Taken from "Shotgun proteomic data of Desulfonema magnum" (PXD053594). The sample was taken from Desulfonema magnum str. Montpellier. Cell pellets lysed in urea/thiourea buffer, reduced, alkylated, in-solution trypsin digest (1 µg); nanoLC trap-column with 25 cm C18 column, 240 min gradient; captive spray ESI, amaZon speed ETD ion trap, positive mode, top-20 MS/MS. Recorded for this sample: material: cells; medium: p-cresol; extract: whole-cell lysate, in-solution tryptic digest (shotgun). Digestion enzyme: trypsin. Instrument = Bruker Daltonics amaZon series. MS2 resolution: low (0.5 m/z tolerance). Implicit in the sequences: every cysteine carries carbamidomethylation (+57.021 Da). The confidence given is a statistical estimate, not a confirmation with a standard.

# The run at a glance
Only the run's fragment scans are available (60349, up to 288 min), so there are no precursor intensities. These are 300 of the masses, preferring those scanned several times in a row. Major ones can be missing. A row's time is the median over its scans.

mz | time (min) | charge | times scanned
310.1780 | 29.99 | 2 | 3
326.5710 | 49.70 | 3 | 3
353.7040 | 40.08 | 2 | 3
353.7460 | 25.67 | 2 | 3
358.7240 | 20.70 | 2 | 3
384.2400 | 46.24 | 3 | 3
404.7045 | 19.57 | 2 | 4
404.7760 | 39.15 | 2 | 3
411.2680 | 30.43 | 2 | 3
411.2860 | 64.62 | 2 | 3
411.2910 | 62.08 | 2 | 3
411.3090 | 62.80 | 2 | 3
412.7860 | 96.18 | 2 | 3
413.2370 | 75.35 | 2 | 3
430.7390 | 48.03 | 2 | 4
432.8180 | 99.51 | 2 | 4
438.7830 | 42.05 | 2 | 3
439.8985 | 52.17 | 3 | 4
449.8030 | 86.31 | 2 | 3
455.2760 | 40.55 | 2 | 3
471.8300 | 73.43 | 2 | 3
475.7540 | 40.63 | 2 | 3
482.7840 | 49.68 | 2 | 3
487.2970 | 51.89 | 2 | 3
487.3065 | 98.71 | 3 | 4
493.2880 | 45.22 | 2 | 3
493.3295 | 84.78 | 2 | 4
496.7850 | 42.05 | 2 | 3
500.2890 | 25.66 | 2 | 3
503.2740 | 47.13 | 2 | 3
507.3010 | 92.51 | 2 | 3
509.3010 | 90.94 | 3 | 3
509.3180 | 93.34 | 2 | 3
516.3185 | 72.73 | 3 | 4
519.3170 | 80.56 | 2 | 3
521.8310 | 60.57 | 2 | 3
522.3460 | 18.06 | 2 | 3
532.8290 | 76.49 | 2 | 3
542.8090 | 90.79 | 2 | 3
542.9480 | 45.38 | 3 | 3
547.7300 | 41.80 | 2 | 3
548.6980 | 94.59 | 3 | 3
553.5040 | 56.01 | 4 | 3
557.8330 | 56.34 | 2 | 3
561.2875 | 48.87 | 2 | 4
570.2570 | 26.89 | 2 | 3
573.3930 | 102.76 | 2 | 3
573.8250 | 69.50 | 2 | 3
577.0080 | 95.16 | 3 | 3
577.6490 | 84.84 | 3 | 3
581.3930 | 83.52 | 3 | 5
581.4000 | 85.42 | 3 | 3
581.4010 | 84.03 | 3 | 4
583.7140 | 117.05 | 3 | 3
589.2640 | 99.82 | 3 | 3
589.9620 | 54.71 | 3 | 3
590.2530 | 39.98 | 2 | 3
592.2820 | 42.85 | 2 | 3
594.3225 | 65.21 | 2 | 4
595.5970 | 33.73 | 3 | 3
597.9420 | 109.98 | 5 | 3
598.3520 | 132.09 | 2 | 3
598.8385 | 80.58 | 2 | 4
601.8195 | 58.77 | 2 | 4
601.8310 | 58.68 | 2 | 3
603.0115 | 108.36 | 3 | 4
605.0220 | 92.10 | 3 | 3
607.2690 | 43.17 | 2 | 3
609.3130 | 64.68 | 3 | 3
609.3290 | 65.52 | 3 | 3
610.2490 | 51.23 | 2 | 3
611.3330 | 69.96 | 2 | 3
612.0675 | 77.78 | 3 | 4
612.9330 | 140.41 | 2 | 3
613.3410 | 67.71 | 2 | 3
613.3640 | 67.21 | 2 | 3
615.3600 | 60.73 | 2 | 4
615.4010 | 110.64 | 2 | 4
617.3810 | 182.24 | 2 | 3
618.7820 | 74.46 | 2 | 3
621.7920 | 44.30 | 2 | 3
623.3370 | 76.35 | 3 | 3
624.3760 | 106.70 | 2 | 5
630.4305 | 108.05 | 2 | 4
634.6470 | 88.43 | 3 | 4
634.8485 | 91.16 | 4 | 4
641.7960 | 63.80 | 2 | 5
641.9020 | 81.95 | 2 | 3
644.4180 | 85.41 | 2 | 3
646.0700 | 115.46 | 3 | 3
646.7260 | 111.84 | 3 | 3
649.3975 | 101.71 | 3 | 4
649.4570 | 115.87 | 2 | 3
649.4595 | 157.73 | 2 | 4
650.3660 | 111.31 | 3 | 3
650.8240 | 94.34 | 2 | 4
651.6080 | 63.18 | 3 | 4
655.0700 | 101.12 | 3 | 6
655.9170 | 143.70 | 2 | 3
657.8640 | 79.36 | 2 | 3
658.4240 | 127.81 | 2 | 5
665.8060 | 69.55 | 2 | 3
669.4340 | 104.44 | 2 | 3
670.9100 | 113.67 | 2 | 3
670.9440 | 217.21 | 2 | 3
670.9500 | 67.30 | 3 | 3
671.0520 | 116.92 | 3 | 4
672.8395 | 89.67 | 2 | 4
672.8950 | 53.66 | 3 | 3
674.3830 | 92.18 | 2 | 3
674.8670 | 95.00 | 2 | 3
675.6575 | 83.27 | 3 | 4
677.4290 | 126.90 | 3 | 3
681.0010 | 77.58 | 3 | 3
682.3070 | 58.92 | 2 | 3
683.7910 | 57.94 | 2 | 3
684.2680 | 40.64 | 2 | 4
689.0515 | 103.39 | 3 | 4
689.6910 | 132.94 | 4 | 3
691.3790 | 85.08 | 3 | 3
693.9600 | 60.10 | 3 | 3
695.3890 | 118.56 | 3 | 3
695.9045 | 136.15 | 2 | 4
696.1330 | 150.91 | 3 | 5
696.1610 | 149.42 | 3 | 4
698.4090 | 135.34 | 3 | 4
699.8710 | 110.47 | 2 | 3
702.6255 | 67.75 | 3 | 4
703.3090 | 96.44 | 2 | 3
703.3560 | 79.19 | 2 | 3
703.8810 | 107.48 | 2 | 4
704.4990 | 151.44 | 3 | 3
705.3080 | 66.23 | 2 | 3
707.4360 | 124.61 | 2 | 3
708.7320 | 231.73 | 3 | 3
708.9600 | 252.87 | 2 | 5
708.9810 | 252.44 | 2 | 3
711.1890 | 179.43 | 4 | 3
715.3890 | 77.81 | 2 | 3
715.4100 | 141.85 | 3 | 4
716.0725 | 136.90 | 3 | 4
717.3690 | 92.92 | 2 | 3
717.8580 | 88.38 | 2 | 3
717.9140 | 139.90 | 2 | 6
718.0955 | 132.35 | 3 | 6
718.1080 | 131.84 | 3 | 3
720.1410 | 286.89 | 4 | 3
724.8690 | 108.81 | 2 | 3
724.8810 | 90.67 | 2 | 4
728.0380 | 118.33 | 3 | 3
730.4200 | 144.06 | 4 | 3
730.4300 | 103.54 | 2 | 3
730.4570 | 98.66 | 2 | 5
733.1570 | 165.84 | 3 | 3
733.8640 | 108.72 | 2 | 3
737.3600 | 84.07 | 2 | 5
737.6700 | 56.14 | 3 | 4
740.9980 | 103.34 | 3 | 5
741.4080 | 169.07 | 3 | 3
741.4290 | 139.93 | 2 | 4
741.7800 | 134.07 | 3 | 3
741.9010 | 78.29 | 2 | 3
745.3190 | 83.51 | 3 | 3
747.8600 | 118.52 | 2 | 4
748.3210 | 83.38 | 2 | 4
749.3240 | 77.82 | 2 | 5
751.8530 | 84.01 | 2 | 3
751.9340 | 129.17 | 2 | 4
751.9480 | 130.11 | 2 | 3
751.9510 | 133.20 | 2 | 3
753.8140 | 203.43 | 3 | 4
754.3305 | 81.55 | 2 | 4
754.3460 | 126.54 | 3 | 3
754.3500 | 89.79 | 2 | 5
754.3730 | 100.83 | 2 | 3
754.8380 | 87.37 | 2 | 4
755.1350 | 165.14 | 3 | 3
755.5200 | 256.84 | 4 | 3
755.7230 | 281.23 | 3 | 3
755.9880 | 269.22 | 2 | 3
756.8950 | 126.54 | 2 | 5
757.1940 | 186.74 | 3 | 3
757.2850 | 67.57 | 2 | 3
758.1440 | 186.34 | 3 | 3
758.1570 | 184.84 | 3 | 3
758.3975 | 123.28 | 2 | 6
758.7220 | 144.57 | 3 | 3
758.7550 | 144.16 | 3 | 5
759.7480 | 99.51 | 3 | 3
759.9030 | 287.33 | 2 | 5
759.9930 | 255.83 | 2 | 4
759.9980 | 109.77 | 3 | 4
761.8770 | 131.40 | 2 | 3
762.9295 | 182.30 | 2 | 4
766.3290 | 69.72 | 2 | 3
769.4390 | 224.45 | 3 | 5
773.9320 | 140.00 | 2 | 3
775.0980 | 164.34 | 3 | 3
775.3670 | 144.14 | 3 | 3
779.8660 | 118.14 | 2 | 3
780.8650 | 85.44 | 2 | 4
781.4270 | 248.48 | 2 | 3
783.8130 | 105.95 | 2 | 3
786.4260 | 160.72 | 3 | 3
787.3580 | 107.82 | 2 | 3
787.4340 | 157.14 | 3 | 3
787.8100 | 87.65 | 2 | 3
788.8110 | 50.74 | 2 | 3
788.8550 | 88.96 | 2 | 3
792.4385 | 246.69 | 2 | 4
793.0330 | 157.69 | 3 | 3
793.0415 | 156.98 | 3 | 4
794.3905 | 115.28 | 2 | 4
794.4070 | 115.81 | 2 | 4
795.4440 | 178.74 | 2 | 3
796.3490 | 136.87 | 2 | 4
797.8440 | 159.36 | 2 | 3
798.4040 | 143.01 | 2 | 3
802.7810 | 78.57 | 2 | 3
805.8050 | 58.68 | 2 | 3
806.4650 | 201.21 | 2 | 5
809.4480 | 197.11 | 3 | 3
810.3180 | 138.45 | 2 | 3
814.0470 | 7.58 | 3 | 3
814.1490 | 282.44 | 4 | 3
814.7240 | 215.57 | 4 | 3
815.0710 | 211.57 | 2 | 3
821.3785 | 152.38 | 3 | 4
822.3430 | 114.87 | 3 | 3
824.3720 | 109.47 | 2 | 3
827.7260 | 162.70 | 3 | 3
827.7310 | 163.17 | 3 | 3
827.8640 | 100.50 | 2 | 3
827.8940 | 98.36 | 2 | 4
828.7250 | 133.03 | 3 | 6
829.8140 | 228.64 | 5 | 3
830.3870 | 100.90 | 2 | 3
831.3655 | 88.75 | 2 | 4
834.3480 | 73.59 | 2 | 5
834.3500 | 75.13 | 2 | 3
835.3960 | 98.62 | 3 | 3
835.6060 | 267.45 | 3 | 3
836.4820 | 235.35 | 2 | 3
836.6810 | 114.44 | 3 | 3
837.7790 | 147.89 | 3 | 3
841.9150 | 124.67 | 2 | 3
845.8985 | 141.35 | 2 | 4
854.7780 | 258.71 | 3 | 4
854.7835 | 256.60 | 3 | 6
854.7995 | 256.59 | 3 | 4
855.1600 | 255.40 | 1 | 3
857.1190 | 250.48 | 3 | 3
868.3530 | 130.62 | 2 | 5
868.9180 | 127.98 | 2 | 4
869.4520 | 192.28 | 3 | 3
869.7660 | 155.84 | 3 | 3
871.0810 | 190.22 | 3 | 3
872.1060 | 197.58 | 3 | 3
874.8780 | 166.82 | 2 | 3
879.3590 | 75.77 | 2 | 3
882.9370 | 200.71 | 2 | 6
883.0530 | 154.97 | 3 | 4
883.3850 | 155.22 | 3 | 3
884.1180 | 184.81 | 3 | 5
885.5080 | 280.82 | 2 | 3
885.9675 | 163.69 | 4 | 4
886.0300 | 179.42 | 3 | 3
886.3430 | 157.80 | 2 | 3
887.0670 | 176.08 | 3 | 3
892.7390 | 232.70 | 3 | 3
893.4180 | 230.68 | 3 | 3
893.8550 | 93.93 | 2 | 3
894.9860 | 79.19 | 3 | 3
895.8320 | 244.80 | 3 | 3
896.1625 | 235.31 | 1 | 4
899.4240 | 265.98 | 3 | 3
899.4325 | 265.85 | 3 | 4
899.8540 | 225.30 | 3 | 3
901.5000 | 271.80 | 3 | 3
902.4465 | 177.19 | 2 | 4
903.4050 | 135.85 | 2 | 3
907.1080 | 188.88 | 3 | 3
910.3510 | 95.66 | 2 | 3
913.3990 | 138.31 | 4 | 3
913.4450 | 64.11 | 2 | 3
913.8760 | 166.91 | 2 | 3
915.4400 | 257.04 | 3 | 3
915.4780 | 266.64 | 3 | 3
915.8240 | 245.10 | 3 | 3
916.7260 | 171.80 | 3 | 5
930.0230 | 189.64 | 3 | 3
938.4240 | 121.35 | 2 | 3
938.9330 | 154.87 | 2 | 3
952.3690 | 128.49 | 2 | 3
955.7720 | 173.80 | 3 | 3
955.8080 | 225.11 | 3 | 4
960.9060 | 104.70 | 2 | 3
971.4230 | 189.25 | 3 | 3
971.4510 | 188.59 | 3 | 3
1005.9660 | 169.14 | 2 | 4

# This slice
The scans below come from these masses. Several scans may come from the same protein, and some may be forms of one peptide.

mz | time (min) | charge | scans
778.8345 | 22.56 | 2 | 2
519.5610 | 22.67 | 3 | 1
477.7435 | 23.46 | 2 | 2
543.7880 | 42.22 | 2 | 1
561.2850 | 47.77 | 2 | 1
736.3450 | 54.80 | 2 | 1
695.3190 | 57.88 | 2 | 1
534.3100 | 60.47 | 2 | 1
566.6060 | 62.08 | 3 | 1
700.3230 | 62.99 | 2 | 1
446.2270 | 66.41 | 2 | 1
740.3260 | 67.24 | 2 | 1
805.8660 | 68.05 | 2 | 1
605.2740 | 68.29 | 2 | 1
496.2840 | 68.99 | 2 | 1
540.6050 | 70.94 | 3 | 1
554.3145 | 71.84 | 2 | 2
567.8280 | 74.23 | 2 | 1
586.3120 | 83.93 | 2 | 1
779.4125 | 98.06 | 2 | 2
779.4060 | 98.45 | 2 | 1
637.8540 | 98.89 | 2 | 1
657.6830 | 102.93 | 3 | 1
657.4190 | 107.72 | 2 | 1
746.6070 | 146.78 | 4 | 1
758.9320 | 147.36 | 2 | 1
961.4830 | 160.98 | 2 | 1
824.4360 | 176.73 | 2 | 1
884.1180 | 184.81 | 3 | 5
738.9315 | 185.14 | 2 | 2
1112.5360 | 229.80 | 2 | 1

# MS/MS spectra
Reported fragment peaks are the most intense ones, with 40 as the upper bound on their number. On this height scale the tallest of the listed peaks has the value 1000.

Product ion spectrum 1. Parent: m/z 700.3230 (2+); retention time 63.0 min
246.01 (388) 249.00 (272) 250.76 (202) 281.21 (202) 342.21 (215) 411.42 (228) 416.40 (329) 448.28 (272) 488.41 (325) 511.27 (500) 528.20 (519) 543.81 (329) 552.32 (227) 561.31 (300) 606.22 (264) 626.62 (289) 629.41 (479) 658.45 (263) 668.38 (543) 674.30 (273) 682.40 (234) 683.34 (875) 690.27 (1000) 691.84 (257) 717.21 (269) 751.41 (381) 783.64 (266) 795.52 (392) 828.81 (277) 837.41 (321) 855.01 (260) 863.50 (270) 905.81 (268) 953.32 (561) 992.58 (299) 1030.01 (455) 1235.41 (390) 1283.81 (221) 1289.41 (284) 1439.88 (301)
Labelled peaks:
* 448.28 = y4
* 552.32 = y9-H2O++
* 561.31 = y9++
* 674.30 = b5
* 837.41 = b6
* 863.50 = y7
* 992.58 = y8
First choice: FMEEHYDLTSK
Confidence in the match: near certain, 99%

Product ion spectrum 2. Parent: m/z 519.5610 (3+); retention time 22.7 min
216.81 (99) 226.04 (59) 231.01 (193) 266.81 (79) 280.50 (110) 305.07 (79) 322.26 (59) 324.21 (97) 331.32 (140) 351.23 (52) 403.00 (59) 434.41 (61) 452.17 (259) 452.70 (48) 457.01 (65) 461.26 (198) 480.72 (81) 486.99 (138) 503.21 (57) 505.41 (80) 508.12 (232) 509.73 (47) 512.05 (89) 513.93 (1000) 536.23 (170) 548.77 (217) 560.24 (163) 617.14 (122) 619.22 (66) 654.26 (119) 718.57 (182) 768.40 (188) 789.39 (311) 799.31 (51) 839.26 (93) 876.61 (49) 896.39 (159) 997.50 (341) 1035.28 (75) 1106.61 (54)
Labelled peaks:
* 231.01 = b4++
* 305.07 = y3
* 324.21 = b3
* 331.32 = b6++
* 434.41 = y4
* 452.17 = b9++
* 461.26 = b4
* 480.72 = b10++
* 513.93 = parent-H2O+++
* 548.77 = y11++
* 560.24 = b5
* 617.14 = y12++
* 654.26 = y6
* 768.40 = y7
* 789.39 = b8
* 896.39 = y9
* 997.50 = y10
First choice: HDAHVTGANGYEASK
Confidence in the match: near certain, 99%

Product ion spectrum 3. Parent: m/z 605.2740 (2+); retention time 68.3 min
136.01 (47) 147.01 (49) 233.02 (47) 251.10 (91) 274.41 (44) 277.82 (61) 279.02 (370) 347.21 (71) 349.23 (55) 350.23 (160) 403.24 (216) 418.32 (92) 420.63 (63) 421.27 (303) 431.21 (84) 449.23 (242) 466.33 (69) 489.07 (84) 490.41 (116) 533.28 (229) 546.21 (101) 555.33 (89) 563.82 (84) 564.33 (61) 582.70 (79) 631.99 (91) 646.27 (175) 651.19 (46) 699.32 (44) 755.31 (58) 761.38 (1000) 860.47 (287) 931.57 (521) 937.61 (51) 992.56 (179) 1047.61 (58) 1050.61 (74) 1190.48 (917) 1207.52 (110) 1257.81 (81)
Labelled peaks:
* 147.01 = y1
* 251.10 = a2
* 279.02 = b2
* 347.21 = y3
* 350.23 = b3
* 418.32 = y4
* 421.27 = a4
* 431.21 = b4-H2O
* 449.23 = b4
* 466.33 = y9++
* 533.28 = y5
* 546.21 = b5-H2O
* 564.33 = b5
* 646.27 = y6
* 761.38 = y7
* 860.47 = y8
* 931.57 = y9
* 992.56 = b9
First choice: YDAVDLDAEAK
Confidence in the match: near certain, 99%

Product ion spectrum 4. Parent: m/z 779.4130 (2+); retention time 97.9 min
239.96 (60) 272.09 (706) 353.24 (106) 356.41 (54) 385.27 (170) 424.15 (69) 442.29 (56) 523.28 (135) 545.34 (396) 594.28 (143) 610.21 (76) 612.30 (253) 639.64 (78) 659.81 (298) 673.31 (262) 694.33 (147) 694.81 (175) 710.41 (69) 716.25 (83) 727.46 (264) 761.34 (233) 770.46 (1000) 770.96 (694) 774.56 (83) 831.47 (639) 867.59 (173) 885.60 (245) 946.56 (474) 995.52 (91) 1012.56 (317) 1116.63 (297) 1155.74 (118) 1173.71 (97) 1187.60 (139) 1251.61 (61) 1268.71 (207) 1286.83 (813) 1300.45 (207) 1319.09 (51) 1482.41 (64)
Labelled peaks:
* 239.96 = b3-H2O
* 272.09 = y2
* 353.24 = b4-H2O
* 385.27 = y3
* 424.15 = b5-H2O
* 442.29 = b5
* 545.34 = y4
* 594.28 = b7-H2O or y11++
* 612.30 = b7
* 673.31 = y5
* 694.81 = y13++
* 710.41 = b8-NH3
* 727.46 = b8
* 770.46 = parent-H2O++
* 774.56 = y6
* 831.47 = y7
* 867.59 = b10-H2O
* 885.60 = b10
* 946.56 = y8
* 995.52 = b11-H2O
* 1116.63 = y10
* 1155.74 = b12-H2O
* 1173.71 = b12
* 1187.60 = y11
* 1268.71 = b13-H2O
* 1286.83 = b13
* 1300.45 = y12
First choice: VASLAGLN(deam)GTQCLPR
Confidence in the match: near certain, 99%

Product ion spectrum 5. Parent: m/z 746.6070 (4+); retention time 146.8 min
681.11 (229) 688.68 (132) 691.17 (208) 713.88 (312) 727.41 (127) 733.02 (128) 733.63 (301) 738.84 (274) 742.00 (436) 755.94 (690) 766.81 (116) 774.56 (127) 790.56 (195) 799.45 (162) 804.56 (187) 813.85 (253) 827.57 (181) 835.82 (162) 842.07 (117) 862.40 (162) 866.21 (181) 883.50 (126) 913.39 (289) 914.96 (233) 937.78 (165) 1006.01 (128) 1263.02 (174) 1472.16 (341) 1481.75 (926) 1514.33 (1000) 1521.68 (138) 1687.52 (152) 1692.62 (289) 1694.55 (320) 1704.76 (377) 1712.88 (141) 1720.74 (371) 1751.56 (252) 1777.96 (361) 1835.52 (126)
Labelled peaks: -
First choice: unknown

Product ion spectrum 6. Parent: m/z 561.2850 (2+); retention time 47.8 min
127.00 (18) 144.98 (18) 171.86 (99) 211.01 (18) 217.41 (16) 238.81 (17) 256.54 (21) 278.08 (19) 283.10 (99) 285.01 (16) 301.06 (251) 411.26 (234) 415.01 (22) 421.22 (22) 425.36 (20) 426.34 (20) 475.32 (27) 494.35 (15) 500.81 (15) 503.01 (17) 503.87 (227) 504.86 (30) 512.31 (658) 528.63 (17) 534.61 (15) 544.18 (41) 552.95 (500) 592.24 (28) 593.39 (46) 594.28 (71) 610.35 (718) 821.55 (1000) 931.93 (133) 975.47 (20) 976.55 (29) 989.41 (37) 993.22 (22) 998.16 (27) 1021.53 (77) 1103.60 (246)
Labelled peaks:
* 283.10 = b3-H2O
* 301.06 = b3
* 411.26 = y7++
* 415.01 = y3
* 475.32 = y8++
* 503.87 = y9++
* 512.31 = y4
* 592.24 = b6-H2O
* 594.28 = y5-NH3
* 610.35 = b6
* 821.55 = y7
* 975.47 = b9
* 989.41 = y9-NH3
First choice: DGQPIVPHMK
Confidence in the match: near certain, 98%

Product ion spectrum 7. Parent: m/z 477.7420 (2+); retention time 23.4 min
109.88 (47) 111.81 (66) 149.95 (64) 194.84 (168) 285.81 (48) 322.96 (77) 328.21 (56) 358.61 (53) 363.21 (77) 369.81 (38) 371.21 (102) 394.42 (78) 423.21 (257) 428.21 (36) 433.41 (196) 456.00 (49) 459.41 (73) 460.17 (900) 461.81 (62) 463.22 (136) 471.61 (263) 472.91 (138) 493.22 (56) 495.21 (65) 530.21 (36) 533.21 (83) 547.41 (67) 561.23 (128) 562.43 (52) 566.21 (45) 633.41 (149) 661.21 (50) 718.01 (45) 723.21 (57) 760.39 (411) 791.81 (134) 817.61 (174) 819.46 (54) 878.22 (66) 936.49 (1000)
Labelled peaks:
* 194.84 = b2
* 322.96 = b3
* 493.22 = b5
* 561.23 = y5
* 723.21 = b7
* 760.39 = y7
* 817.61 = y8
First choice: HGQAVMVGR
Confidence in the match: near certain, 99%

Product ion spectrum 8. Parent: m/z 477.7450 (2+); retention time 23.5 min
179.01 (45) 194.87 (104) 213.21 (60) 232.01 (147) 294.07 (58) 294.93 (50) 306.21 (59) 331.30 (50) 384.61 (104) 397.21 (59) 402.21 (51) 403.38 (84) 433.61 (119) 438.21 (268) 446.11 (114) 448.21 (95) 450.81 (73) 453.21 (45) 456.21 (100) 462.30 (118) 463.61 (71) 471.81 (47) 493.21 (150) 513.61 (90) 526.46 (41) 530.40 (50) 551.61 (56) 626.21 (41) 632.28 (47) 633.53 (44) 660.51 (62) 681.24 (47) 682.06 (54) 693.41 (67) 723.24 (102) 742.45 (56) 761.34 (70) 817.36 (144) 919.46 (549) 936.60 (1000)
Same precursor as scan 7 and at about the same time. Shared peaks include scan 7's b2, b5, b7 and y8.
Labelled peaks:
* 194.87 = b2
* 232.01 = y2
* 462.30 = y4
* 493.21 = b5
* 632.28 = y6
* 723.24 = b7
* 817.36 = y8
First choice: HGQAVMVGR
Confidence in the match: near certain, 99%

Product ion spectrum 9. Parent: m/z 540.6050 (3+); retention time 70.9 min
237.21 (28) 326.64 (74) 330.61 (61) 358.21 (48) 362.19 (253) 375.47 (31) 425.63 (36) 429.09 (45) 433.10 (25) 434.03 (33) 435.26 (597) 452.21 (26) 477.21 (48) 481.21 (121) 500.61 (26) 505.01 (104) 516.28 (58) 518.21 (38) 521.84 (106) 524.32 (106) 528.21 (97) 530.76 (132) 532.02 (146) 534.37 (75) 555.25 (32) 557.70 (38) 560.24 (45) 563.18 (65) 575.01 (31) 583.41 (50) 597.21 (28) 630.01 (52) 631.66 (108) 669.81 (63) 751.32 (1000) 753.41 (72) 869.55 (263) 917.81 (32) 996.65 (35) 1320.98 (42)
Labelled peaks:
* 326.64 = b6++
* 358.21 = y4
* 429.09 = y5
* 435.26 = y9++
* 481.21 = b9++
* 521.84 = b10-H2O++
* 524.32 = y11-H2O++
* 530.76 = b10++
* 555.25 = b5
* 560.24 = y6
* 631.66 = b12++
* 751.32 = b7
* 869.55 = y9
First choice: VTHGCPVPIVMAGGPK
Confidence in the match: very likely, 90%

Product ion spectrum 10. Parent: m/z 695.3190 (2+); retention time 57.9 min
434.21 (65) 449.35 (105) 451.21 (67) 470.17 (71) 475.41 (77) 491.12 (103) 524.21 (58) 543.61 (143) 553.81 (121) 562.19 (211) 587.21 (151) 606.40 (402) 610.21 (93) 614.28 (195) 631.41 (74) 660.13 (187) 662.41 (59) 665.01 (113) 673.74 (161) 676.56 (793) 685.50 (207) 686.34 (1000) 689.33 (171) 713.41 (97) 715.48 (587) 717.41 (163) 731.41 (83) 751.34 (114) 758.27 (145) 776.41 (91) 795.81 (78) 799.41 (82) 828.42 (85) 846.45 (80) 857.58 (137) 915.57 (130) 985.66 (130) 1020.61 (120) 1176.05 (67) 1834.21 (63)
Labelled peaks:
* 449.35 = y8-H2O++
* 470.17 = y3
* 475.41 = b4
* 562.19 = b5
* 614.28 = y5
* 631.41 = y11++
* 660.13 = b6-NH3
* 686.34 = parent-H2O++
* 713.41 = y6
* 758.27 = b7-H2O
* 776.41 = b7
* 828.42 = y7
* 846.45 = b8-NH3
* 915.57 = y8
First choice: QQAFSDVSGCYK
Confidence in the match: near certain, 99%

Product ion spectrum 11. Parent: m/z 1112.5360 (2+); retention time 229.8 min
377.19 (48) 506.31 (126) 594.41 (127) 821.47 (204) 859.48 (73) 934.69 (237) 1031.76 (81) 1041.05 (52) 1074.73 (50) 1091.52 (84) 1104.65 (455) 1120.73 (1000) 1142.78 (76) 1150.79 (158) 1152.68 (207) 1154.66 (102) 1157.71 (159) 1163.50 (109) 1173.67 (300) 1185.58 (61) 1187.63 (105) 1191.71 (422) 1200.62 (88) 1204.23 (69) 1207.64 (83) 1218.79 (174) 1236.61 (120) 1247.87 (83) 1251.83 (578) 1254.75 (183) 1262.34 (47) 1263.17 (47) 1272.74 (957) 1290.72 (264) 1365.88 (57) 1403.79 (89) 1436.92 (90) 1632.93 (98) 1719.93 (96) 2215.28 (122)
Labelled peaks:
* 377.19 = y3
* 506.31 = y4
* 821.47 = y7
* 859.48 = b8
* 934.69 = y8
* 1104.65 = b10
* 1120.73 = y10
* 1173.67 = b11-H2O
* 1191.71 = b11
* 1251.83 = y11
* 1272.74 = b12-H2O
* 1290.72 = b12
* 1365.88 = y12
* 1403.79 = b13
* 1436.92 = y13
First choice: ADVIEFIANMSVLDLSEMVK
Confidence in the match: very likely, 90%

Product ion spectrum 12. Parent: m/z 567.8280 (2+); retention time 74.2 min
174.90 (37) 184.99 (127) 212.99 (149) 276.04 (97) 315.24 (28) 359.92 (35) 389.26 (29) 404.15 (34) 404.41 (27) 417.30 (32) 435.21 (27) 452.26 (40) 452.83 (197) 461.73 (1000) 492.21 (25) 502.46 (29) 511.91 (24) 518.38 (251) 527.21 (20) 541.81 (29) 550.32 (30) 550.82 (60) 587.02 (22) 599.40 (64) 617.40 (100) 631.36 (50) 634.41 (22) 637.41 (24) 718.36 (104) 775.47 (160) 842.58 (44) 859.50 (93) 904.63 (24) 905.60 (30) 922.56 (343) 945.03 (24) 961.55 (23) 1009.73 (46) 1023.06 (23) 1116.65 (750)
Labelled peaks:
* 184.99 = a2
* 212.99 = b2
* 276.04 = y2
* 359.92 = y6++
* 389.26 = a4
* 404.15 = y3
* 417.30 = b4
* 452.83 = y8-H2O++
* 461.73 = y8++
* 518.38 = y4
* 599.40 = b6-H2O
* 617.40 = b6
* 631.36 = y5
* 718.36 = y6
* 775.47 = y7
* 842.58 = b8-NH3
* 859.50 = b8
* 905.60 = y8-NH3
* 922.56 = y8
First choice: IVFGSLNQTR
Confidence in the match: near certain, 99%

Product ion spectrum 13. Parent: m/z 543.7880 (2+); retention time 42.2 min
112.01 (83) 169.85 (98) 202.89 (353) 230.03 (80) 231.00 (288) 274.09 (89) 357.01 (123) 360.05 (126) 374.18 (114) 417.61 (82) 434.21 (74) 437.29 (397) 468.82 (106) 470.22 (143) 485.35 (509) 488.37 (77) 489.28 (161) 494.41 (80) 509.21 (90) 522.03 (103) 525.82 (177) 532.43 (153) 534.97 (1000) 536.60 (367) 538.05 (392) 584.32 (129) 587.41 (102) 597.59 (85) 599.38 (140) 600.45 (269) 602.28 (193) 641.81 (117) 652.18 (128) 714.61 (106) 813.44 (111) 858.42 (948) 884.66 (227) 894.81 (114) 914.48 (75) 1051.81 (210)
Labelled peaks:
* 274.09 = b3 or y2
* 470.22 = b5-H2O
* 485.35 = y5
* 488.37 = b5
* 534.97 = parent-H2O++
* 584.32 = b6-H2O
* 599.38 = y6
* 602.28 = b6
* 813.44 = b9 or y8
* 884.66 = y9
First choice: SDATLNPGGVR
Confidence in the match: near certain, 99%

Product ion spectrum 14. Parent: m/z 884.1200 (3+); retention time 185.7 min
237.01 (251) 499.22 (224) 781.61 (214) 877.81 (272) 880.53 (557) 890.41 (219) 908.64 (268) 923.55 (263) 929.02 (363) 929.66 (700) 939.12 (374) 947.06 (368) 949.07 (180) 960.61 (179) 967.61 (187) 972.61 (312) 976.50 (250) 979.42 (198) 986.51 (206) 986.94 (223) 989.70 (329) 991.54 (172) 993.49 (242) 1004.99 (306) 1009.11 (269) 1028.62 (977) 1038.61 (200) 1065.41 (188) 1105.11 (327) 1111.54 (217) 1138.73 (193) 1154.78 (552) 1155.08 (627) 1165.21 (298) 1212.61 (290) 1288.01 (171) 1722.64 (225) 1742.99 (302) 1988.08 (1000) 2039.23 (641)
Labelled peaks: -
First choice: unknown

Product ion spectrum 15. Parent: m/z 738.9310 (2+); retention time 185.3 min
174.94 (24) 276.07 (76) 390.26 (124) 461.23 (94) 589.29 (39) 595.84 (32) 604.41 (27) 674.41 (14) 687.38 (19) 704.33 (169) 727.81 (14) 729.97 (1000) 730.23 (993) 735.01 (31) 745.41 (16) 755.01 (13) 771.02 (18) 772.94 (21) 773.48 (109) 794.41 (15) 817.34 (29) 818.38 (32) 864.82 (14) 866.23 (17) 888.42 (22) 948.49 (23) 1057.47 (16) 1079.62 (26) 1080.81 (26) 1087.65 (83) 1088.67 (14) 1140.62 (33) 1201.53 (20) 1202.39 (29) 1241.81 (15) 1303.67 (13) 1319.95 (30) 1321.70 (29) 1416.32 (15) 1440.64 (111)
Labelled peaks: -
First choice: no reliable match

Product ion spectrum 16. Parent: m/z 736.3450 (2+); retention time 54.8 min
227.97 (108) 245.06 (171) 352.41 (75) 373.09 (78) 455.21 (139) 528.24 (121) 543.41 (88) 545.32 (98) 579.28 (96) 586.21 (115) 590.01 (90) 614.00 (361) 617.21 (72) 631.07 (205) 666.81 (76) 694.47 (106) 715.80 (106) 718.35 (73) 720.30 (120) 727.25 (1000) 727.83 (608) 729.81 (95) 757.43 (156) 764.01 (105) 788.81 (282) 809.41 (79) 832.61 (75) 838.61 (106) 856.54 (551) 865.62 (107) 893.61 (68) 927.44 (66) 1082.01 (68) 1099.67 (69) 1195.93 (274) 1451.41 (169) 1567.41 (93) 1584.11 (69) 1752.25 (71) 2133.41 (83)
Labelled peaks:
* 373.09 = y3
* 455.21 = y9-H2O++
* 528.24 = b5-NH3
* 545.32 = b5 or y5
* 586.21 = y11++
* 727.25 = parent-H2O++
* 838.61 = y8-H2O
* 856.54 = y8
* 1099.67 = b11
First choice: QTADEAPTLGDPEK
Confidence in the match: likely, 80%
Runners-up: anything else (long shot, 20%)

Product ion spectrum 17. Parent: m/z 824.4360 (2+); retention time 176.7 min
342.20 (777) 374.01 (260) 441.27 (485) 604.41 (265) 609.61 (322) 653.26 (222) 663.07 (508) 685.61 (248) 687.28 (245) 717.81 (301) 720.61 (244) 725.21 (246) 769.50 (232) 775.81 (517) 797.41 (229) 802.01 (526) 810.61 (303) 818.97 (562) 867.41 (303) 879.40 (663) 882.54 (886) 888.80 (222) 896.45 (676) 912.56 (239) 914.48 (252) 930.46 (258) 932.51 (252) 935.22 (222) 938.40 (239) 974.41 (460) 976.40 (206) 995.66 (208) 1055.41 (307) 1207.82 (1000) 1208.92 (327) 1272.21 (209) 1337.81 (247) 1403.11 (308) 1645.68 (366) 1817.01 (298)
Labelled peaks:
* 342.20 = b3
* 374.01 = y3-H2O
* 441.27 = b4
* 604.41 = y10++
* 653.26 = b6
* 769.50 = y6
* 879.40 = b8
* 882.54 = y7
* 995.66 = y8
* 1207.82 = y10
* 1208.92 = y10 isotope
First choice: ILDVPDILYTLNMK
Confidence in the match: very likely, 90%

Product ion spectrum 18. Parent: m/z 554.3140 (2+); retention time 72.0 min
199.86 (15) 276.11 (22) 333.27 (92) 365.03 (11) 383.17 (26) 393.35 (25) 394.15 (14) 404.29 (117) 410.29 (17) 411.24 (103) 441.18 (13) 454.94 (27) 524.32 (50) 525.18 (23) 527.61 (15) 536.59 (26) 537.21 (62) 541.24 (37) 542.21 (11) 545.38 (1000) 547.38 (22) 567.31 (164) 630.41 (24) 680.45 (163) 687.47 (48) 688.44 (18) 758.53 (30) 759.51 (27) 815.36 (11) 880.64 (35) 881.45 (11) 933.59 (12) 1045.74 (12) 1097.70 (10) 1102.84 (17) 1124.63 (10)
Labelled peaks:
* 276.11 = y2
* 333.27 = y3
* 404.29 = y4
* 410.29 = b4-H2O
* 411.24 = b4-NH3
* 524.32 = b5-NH3
* 525.18 = b5-NH3 isotope
* 541.24 = b5
* 542.21 = b5 isotope
* 545.38 = parent-H2O++
* 567.31 = y5
* 680.45 = y6
* 687.47 = b6-NH3
* 688.44 = b6-NH3 isotope
* 758.53 = b7-NH3
* 880.64 = y8
* 881.45 = y8 isotope
* 933.59 = b9
First choice: QVSILYAGTR
Confidence in the match: near certain, 99%

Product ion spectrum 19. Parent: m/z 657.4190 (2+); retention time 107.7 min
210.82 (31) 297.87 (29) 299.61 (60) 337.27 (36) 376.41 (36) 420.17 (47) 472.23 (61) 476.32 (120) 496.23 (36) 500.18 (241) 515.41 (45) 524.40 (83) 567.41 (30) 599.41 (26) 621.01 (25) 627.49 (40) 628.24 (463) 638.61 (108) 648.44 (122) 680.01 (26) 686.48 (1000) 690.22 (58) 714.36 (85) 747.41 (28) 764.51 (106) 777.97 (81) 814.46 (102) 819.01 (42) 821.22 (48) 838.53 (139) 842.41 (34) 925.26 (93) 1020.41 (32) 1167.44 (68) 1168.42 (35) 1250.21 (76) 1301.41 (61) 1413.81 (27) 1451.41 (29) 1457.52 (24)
Labelled peaks: -
First choice: no peptide assigned

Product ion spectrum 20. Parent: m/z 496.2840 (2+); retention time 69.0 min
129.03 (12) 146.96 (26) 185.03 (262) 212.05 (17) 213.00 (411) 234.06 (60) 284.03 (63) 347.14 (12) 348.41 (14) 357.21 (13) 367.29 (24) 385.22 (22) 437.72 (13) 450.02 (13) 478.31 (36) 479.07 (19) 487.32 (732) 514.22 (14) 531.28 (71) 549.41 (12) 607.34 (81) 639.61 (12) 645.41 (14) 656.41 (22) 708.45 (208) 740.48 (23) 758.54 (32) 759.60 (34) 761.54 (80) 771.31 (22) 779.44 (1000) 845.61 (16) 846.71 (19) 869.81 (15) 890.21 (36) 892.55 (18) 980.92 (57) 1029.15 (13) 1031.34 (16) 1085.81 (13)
Labelled peaks:
* 146.96 = y1
* 185.03 = a2
* 213.00 = b2
* 234.06 = y2
* 284.03 = b3
* 367.29 = b4-H2O
* 385.22 = b4
* 478.31 = y4
* 487.32 = parent-H2O++
* 607.34 = y5
* 708.45 = y6
* 740.48 = b7-H2O
* 758.54 = b7
* 761.54 = y7-H2O
* 779.44 = y7
First choice: VLATEMLSK
Confidence in the match: near certain, 99%

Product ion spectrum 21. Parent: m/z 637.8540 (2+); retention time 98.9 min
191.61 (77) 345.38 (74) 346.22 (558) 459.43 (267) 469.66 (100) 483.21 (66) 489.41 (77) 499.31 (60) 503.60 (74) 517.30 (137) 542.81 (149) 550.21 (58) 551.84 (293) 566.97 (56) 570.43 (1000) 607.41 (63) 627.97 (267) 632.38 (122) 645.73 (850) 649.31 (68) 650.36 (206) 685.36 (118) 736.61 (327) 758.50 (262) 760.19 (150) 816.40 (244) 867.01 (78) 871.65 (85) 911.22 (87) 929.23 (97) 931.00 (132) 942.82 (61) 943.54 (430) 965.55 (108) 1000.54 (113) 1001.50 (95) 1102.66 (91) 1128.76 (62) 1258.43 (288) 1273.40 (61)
Labelled peaks:
* 346.22 = y3
* 459.43 = y4
* 489.41 = a5
* 499.31 = b5-H2O
* 517.30 = b5
* 542.81 = y10-H2O++
* 551.84 = y10++
* 632.38 = b6
* 685.36 = b7-H2O
* 758.50 = y7
* 816.40 = b8
* 871.65 = y8
* 1000.54 = b10
* 1102.66 = y10
* 1128.76 = b11
First choice: TACAIDAILAQK
Confidence in the match: near certain, 99%

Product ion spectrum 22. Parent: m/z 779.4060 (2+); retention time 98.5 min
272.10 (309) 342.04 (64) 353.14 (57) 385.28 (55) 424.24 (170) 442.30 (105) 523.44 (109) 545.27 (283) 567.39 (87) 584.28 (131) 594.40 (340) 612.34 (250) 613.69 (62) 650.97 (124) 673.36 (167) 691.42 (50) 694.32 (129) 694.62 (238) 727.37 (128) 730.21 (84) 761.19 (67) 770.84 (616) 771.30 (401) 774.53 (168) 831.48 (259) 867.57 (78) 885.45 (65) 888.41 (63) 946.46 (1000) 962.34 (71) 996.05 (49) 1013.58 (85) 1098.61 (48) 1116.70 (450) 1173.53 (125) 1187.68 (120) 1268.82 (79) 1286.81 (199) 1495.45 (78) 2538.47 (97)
Same precursor as scan 4. The peaks in common include scan 4's y4, y5, y6, y7, y8, y10, y11 and y13++.
Labelled peaks:
* 272.10 = y2
* 353.14 = b4-H2O
* 385.28 = y3
* 424.24 = b5-H2O
* 442.30 = b5
* 545.27 = y4
* 584.28 = a7
* 594.40 = y11++ or b7-H2O
* 612.34 = b7
* 650.97 = y12++
* 673.36 = y5
* 694.62 = y13++
* 727.37 = b8
* 730.21 = y14++
* 770.84 = parent-H2O++
* 771.30 = parent-NH3++
* 774.53 = y6
* 831.48 = y7
* 867.57 = b10-H2O
* 885.45 = b10
* 946.46 = y8
* 1013.58 = b11
* 1098.61 = y10-H2O
* 1116.70 = y10
* 1173.53 = b12
* 1187.68 = y11
* 1268.82 = b13-H2O
* 1286.81 = b13
First choice: VASLAGLN(deam)GTQCLPR
Confidence in the match: near certain, 99%

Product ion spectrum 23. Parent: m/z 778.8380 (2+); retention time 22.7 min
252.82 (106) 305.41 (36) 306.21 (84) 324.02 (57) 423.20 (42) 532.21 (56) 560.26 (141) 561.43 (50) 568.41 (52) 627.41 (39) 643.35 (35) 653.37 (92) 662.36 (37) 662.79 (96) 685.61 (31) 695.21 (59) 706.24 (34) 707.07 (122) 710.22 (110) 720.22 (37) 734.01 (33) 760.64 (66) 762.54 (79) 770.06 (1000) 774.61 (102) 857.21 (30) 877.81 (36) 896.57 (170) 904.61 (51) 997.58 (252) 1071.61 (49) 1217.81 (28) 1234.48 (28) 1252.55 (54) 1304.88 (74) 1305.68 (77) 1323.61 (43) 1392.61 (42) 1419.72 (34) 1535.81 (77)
Same neutral mass as scan 2, in a different charge state and at about the same time. Shared peaks include that scan's b3, b5, y3, y9 and y10.
Labelled peaks:
* 252.82 = b2
* 305.41 = y3
* 306.21 = b3-H2O
* 324.02 = b3
* 532.21 = a5
* 560.26 = b5
* 561.43 = b5 isotope
* 643.35 = b6-H2O
* 662.79 = b13++
* 710.22 = y14++
* 770.06 = parent-H2O++
* 896.57 = y9
* 997.58 = y10
* 1234.48 = b12-H2O
* 1252.55 = b12
* 1305.68 = b13-H2O
* 1323.61 = b13
* 1392.61 = b14-H2O
* 1419.72 = y14
First choice: HDAHVTGANGYEASK
Confidence in the match: near certain, 98%

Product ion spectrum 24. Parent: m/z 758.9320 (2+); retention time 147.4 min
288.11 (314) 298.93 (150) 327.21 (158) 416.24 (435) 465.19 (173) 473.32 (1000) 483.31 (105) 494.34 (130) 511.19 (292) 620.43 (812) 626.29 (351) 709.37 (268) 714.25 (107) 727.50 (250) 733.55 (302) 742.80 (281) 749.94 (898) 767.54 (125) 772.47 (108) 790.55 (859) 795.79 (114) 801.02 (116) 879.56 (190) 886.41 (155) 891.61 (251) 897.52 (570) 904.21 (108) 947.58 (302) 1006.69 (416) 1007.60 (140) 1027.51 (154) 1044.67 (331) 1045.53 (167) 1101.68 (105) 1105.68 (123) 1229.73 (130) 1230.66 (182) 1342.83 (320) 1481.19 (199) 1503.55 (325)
Labelled peaks:
* 288.11 = y2
* 416.24 = y3
* 473.32 = y4
* 483.31 = a5
* 494.34 = b5-NH3
* 620.43 = y5
* 626.29 = b6
* 709.37 = b7-H2O
* 727.50 = b7
* 733.55 = y6
* 749.94 = parent-H2O++
* 767.54 = b8-NH3
* 790.55 = y7
* 879.56 = b9-H2O
* 891.61 = y8
* 897.52 = b9
* 1006.69 = y9
* 1007.60 = y9 isotope
* 1044.67 = b10
* 1045.53 = b10 isotope
* 1101.68 = b11
* 1105.68 = y10
* 1229.73 = b12
* 1342.83 = b13
First choice: ALNLVDTGLFGQLR
Confidence in the match: near certain, 99%

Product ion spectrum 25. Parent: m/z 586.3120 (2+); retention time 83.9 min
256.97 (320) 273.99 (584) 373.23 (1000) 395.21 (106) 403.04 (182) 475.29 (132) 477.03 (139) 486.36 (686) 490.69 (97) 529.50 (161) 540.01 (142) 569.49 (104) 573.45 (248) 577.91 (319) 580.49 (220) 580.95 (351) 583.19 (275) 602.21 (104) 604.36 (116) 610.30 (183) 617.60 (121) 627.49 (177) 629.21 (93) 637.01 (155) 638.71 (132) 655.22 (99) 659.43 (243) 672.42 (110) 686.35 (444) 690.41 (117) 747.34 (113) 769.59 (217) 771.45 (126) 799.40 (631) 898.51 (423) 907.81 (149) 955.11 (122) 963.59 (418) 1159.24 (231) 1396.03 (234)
Labelled peaks:
* 273.99 = b2
* 373.23 = y3
* 403.04 = b3
* 486.36 = y4
* 686.35 = b6
* 769.59 = y7
* 771.45 = a7
* 799.40 = b7
* 898.51 = y8
First choice: LCEAIVIPEK
Confidence in the match: very likely, 90%

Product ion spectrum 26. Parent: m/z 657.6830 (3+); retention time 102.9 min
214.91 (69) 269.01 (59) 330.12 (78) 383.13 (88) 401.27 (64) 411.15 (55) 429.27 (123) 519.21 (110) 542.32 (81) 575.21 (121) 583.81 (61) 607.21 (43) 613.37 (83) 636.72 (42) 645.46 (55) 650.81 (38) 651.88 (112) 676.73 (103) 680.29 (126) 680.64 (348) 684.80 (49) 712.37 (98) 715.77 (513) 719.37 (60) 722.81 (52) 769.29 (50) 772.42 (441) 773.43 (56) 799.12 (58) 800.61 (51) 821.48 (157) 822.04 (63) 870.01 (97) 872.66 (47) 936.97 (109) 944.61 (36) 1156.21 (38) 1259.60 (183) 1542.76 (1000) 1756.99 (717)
Labelled peaks:
* 330.12 = b3
* 401.27 = a4
* 411.15 = b4-H2O
* 429.27 = b4
* 542.32 = b5 or b10++
* 613.37 = b6
* 645.46 = y6
* 651.88 = parent-H2O+++
* 680.29 = y12++
* 712.37 = b7 or b13++
* 715.77 = y13++
* 821.48 = y15++
* 870.01 = y16-H2O++
* 936.97 = y17++
* 1259.60 = y11
* 1542.76 = y14
* 1756.99 = y16
First choice: VDDVIAVEIEDKPGCLAK
Confidence in the match: near certain, 99%

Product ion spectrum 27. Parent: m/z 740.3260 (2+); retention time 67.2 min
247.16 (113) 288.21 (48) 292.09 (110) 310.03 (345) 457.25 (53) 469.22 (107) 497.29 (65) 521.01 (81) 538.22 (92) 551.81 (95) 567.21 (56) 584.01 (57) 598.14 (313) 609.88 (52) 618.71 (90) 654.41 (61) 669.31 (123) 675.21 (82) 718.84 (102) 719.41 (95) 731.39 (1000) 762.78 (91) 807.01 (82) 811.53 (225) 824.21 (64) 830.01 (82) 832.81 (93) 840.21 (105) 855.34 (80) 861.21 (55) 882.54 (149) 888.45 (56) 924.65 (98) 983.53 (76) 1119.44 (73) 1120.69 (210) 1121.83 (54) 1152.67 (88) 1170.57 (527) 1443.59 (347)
Labelled peaks:
* 292.09 = y2-H2O
* 310.03 = y2
* 469.22 = a4
* 497.29 = b4
* 551.81 = y9-H2O++
* 598.14 = b5
* 618.71 = y10++
* 669.31 = b6
* 731.39 = parent-H2O++
* 811.53 = y6
* 855.34 = b7
* 882.54 = y7
* 983.53 = y8
* 1120.69 = y9
* 1121.83 = y9 isotope
* 1152.67 = b10-H2O
* 1170.57 = b10
First choice: IMDHTAWEADYK
Confidence in the match: near certain, 99%

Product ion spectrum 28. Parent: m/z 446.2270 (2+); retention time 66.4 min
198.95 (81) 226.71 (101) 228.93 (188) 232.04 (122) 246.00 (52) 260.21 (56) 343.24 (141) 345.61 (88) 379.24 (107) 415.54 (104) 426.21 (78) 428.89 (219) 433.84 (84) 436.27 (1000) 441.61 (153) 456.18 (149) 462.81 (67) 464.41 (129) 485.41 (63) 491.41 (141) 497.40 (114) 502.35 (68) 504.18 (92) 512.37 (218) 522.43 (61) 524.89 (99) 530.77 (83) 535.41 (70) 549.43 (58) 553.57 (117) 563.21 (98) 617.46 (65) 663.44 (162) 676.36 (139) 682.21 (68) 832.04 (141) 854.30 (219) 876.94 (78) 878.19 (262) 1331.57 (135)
Labelled peaks:
* 228.93 = b2
* 232.04 = y2
* 343.24 = b3
* 379.24 = y3
* 436.27 = y4
* 456.18 = b4
* 485.41 = a5
* 549.43 = y5
* 663.44 = y6
First choice: IDNLGFGR
Confidence in the match: near certain, 99%

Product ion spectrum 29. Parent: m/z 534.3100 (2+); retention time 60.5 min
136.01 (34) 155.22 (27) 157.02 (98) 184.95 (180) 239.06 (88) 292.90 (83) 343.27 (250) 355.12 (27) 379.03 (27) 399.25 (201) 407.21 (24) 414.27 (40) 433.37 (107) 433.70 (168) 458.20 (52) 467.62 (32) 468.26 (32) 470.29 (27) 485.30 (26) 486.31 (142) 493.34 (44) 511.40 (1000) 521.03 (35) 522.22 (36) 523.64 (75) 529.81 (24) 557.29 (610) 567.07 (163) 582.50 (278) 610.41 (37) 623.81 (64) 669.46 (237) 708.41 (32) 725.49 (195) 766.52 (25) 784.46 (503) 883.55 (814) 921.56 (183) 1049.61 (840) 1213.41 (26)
Labelled peaks:
* 343.27 = y3
* 399.25 = b4
* 414.27 = y4
* 433.37 = y9-H2O++
* 468.26 = b5-H2O
* 486.31 = b5
* 493.34 = y5-H2O
* 511.40 = y5
* 557.29 = b6
* 582.50 = y6
* 669.46 = y7
* 708.41 = b8-NH3
* 725.49 = b8
* 766.52 = y8-H2O
* 784.46 = y8
* 883.55 = y9
* 921.56 = b10
First choice: ALVDSAPAPVK
Confidence in the match: near certain, 99%

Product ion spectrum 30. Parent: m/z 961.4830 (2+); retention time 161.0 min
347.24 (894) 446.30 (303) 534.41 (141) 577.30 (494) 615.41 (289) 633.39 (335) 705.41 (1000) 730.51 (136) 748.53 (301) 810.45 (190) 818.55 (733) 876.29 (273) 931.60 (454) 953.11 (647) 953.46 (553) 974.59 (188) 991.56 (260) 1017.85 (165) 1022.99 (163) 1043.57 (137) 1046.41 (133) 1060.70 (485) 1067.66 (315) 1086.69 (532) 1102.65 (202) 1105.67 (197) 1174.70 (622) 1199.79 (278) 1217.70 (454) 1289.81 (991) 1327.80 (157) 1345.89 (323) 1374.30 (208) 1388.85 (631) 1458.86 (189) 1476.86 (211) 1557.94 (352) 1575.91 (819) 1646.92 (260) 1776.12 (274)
Labelled peaks:
* 347.24 = y3
* 446.30 = y4
* 534.41 = b5
* 577.30 = y5
* 615.41 = b6-H2O
* 633.39 = b6
* 705.41 = y6
* 730.51 = b7-H2O
* 748.53 = b7
* 818.55 = y7
* 931.60 = y8
* 953.46 = parent-NH3++
* 974.59 = b9-NH3
* 991.56 = b9
* 1043.57 = y9-NH3
* 1060.70 = y9
* 1086.69 = b10-H2O
* 1174.70 = y10
* 1199.79 = b11-H2O
* 1217.70 = b11
* 1289.81 = y11
* 1327.80 = b12-H2O
* 1345.89 = b12
* 1388.85 = y12
* 1458.86 = b13-H2O
* 1476.86 = b13
* 1557.94 = b14-H2O
* 1575.91 = b14
* 1646.92 = b15
* 1776.12 = b16
First choice: LGYSLVDNEIIQMVAEK
Confidence in the match: near certain, 99%

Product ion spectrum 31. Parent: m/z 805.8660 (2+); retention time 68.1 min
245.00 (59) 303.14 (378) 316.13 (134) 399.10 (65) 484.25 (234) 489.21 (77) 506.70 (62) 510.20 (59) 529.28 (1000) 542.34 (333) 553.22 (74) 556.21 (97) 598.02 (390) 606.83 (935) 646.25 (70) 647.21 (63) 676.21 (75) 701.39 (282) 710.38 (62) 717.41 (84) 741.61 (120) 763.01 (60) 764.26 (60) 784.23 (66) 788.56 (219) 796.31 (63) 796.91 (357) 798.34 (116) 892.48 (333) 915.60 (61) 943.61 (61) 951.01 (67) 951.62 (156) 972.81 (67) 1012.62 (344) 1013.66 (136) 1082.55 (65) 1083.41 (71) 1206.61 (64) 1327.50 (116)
Labelled peaks:
* 303.14 = y2
* 399.10 = b4
* 506.70 = y9++
* 510.20 = b5-H2O
* 529.28 = y4
* 542.34 = y10++
* 598.02 = y11-H2O++
* 606.83 = y11++
* 701.39 = y6
* 741.61 = y14-H2O++
* 796.31 = y7-H2O
* 796.91 = parent-H2O++
* 892.48 = b9-H2O
* 915.60 = y8
* 1012.62 = y9
* 1013.66 = y9 isotope
* 1082.55 = b11
* 1083.41 = y10
* 1327.50 = y12
First choice: (pyro)-QTADEAPTLGDPEKR
Confidence in the match: near certain, 99%

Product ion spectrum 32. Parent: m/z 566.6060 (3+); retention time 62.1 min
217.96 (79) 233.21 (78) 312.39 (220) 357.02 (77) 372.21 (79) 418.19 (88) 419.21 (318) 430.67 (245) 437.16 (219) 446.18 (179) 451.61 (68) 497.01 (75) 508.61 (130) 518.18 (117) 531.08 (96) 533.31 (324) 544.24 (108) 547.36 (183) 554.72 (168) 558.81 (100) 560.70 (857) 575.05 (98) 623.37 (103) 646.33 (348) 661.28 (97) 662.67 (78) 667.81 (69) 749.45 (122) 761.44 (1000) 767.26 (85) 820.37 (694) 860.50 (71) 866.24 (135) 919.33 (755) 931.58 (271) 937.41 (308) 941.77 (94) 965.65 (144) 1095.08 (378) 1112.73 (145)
Against scan 3, the neutral mass is about 488.26 Da heavier. Shared peaks include that scan's y4, y5, y6, y7, y8 and y9. Moved by the same mass: scan 3's b2 to 767.26 (b6 here), b4 to 937.41 (b8 here).
Labelled peaks:
* 372.21 = y7-H2O++
* 418.19 = y4
* 430.67 = y8++
* 533.31 = y5
* 560.70 = parent-H2O+++
* 646.33 = y6
* 749.45 = y13++
* 761.44 = y7
* 767.26 = b6
* 820.37 = b7-H2O
* 860.50 = y8
* 931.58 = y9
* 937.41 = b8
First choice: EACKYDAVDLDAEAK
Confidence in the match: near certain, 99%

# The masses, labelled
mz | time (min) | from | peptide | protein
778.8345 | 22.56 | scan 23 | HDAHVTGANGYEASK | mdh1
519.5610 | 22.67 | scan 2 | HDAHVTGANGYEASK | mdh1
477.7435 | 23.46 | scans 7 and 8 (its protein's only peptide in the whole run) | HGQAVMVGR | Cytidylate kinase-like family protein (A0A975BMJ2) (rests on one peptide)
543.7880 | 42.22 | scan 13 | SDATLNPGGVR | acsA2
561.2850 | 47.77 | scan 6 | DGQPIVPHMK | bhsH
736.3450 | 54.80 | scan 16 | QTADEAPTLGDPEK (uncertain) | cdhD, if the peptide is right
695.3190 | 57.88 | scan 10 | QQAFSDVSGCYK | MGS domain-containing protein (A0A975GKL2)
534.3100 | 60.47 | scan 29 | ALVDSAPAPVK | rplL
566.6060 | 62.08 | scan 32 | EACKYDAVDLDAEAK | qmoA
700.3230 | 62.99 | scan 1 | FMEEHYDLTSK | Cytidylate kinase-like family protein (A0A975BYP2)
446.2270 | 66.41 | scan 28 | IDNLGFGR | qmoA
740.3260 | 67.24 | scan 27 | IMDHTAWEADYK | DUF4198 (A0A975GMF4)
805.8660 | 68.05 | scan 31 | (pyro)-QTADEAPTLGDPEKR | cdhD
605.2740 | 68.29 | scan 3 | YDAVDLDAEAK | qmoA
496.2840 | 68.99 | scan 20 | VLATEMLSK | bhsG
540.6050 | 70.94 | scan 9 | VTHGCPVPIVMAGGPK | 3-hydroxy-5-phosphonooxypentane-2,4-dione thiolase, LsrF-like (A0A975GK91)
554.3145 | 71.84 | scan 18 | QVSILYAGTR | atpA
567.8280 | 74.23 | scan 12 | IVFGSLNQTR | acdA1
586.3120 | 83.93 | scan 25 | LCEAIVIPEK | pnp
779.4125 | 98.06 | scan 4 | VASLAGLN(deam)GTQCLPR | bhsH
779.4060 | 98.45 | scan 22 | VASLAGLN(deam)GTQCLPR | bhsH
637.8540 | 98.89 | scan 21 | TACAIDAILAQK | atpA
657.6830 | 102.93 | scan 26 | VDDVIAVEIEDKPGCLAK | ACT domain-containing protein (A0A975BJN9)
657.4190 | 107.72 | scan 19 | unassigned | -
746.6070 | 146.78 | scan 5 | unassigned | -
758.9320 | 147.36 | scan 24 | ALNLVDTGLFGQLR | ACT domain-containing protein (A0A975BJN9)
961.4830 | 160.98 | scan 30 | LGYSLVDNEIIQMVAEK | Cytidylate kinase-like family protein (A0A975BYP2)
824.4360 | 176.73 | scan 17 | ILDVPDILYTLNMK | acsA2
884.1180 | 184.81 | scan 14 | unassigned | -
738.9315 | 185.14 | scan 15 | unassigned | -
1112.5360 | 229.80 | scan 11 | ADVIEFIANMSVLDLSEMVK | rplL

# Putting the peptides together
- Scans 1 and 30: 2 peptides of Cytidylate kinase-like family protein (dnm_095300, A0A975BYP2). These scans cover residues 25-41 and 138-148 of its 203 residues.
- Scans 3, 28 and 32: 3 peptides of Quinone interacting membrane bound oxidoreductase, subunit A (qmoA, A0A975BUM0). These scans cover residues 164-178 and 201-208 of its 418 residues.
- Scans 4, 6 and 22: 2 peptides of E-phenylitaconyl-CoA hydratase (bhsH, A0A975BXA7). These scans cover residues 82-91 and 133-147 of its 256 residues.
- Scans 11 and 29: 2 peptides of Large ribosomal subunit protein bL12 (rplL, A0A975GL12). These scans cover residues 7-26 and 93-103 of its 128 residues.
- Scans 13 and 17: 2 peptides of Acetyl-coenzyme A synthetase (acsA2, A0A975BKP5). These scans cover residues 520-530 and 599-612 of its 651 residues.
- Scans 18 and 21: 2 peptides of ATP synthase subunit alpha (atpA, A0A975BXY0). These scans cover residues 176-187 and 442-451 of its 513 residues.
- Scans 24 and 26: 2 peptides of ACT domain-containing protein (dnm_025920, A0A975BJN9). These scans cover residues 34-47 and 69-86 of its 148 residues.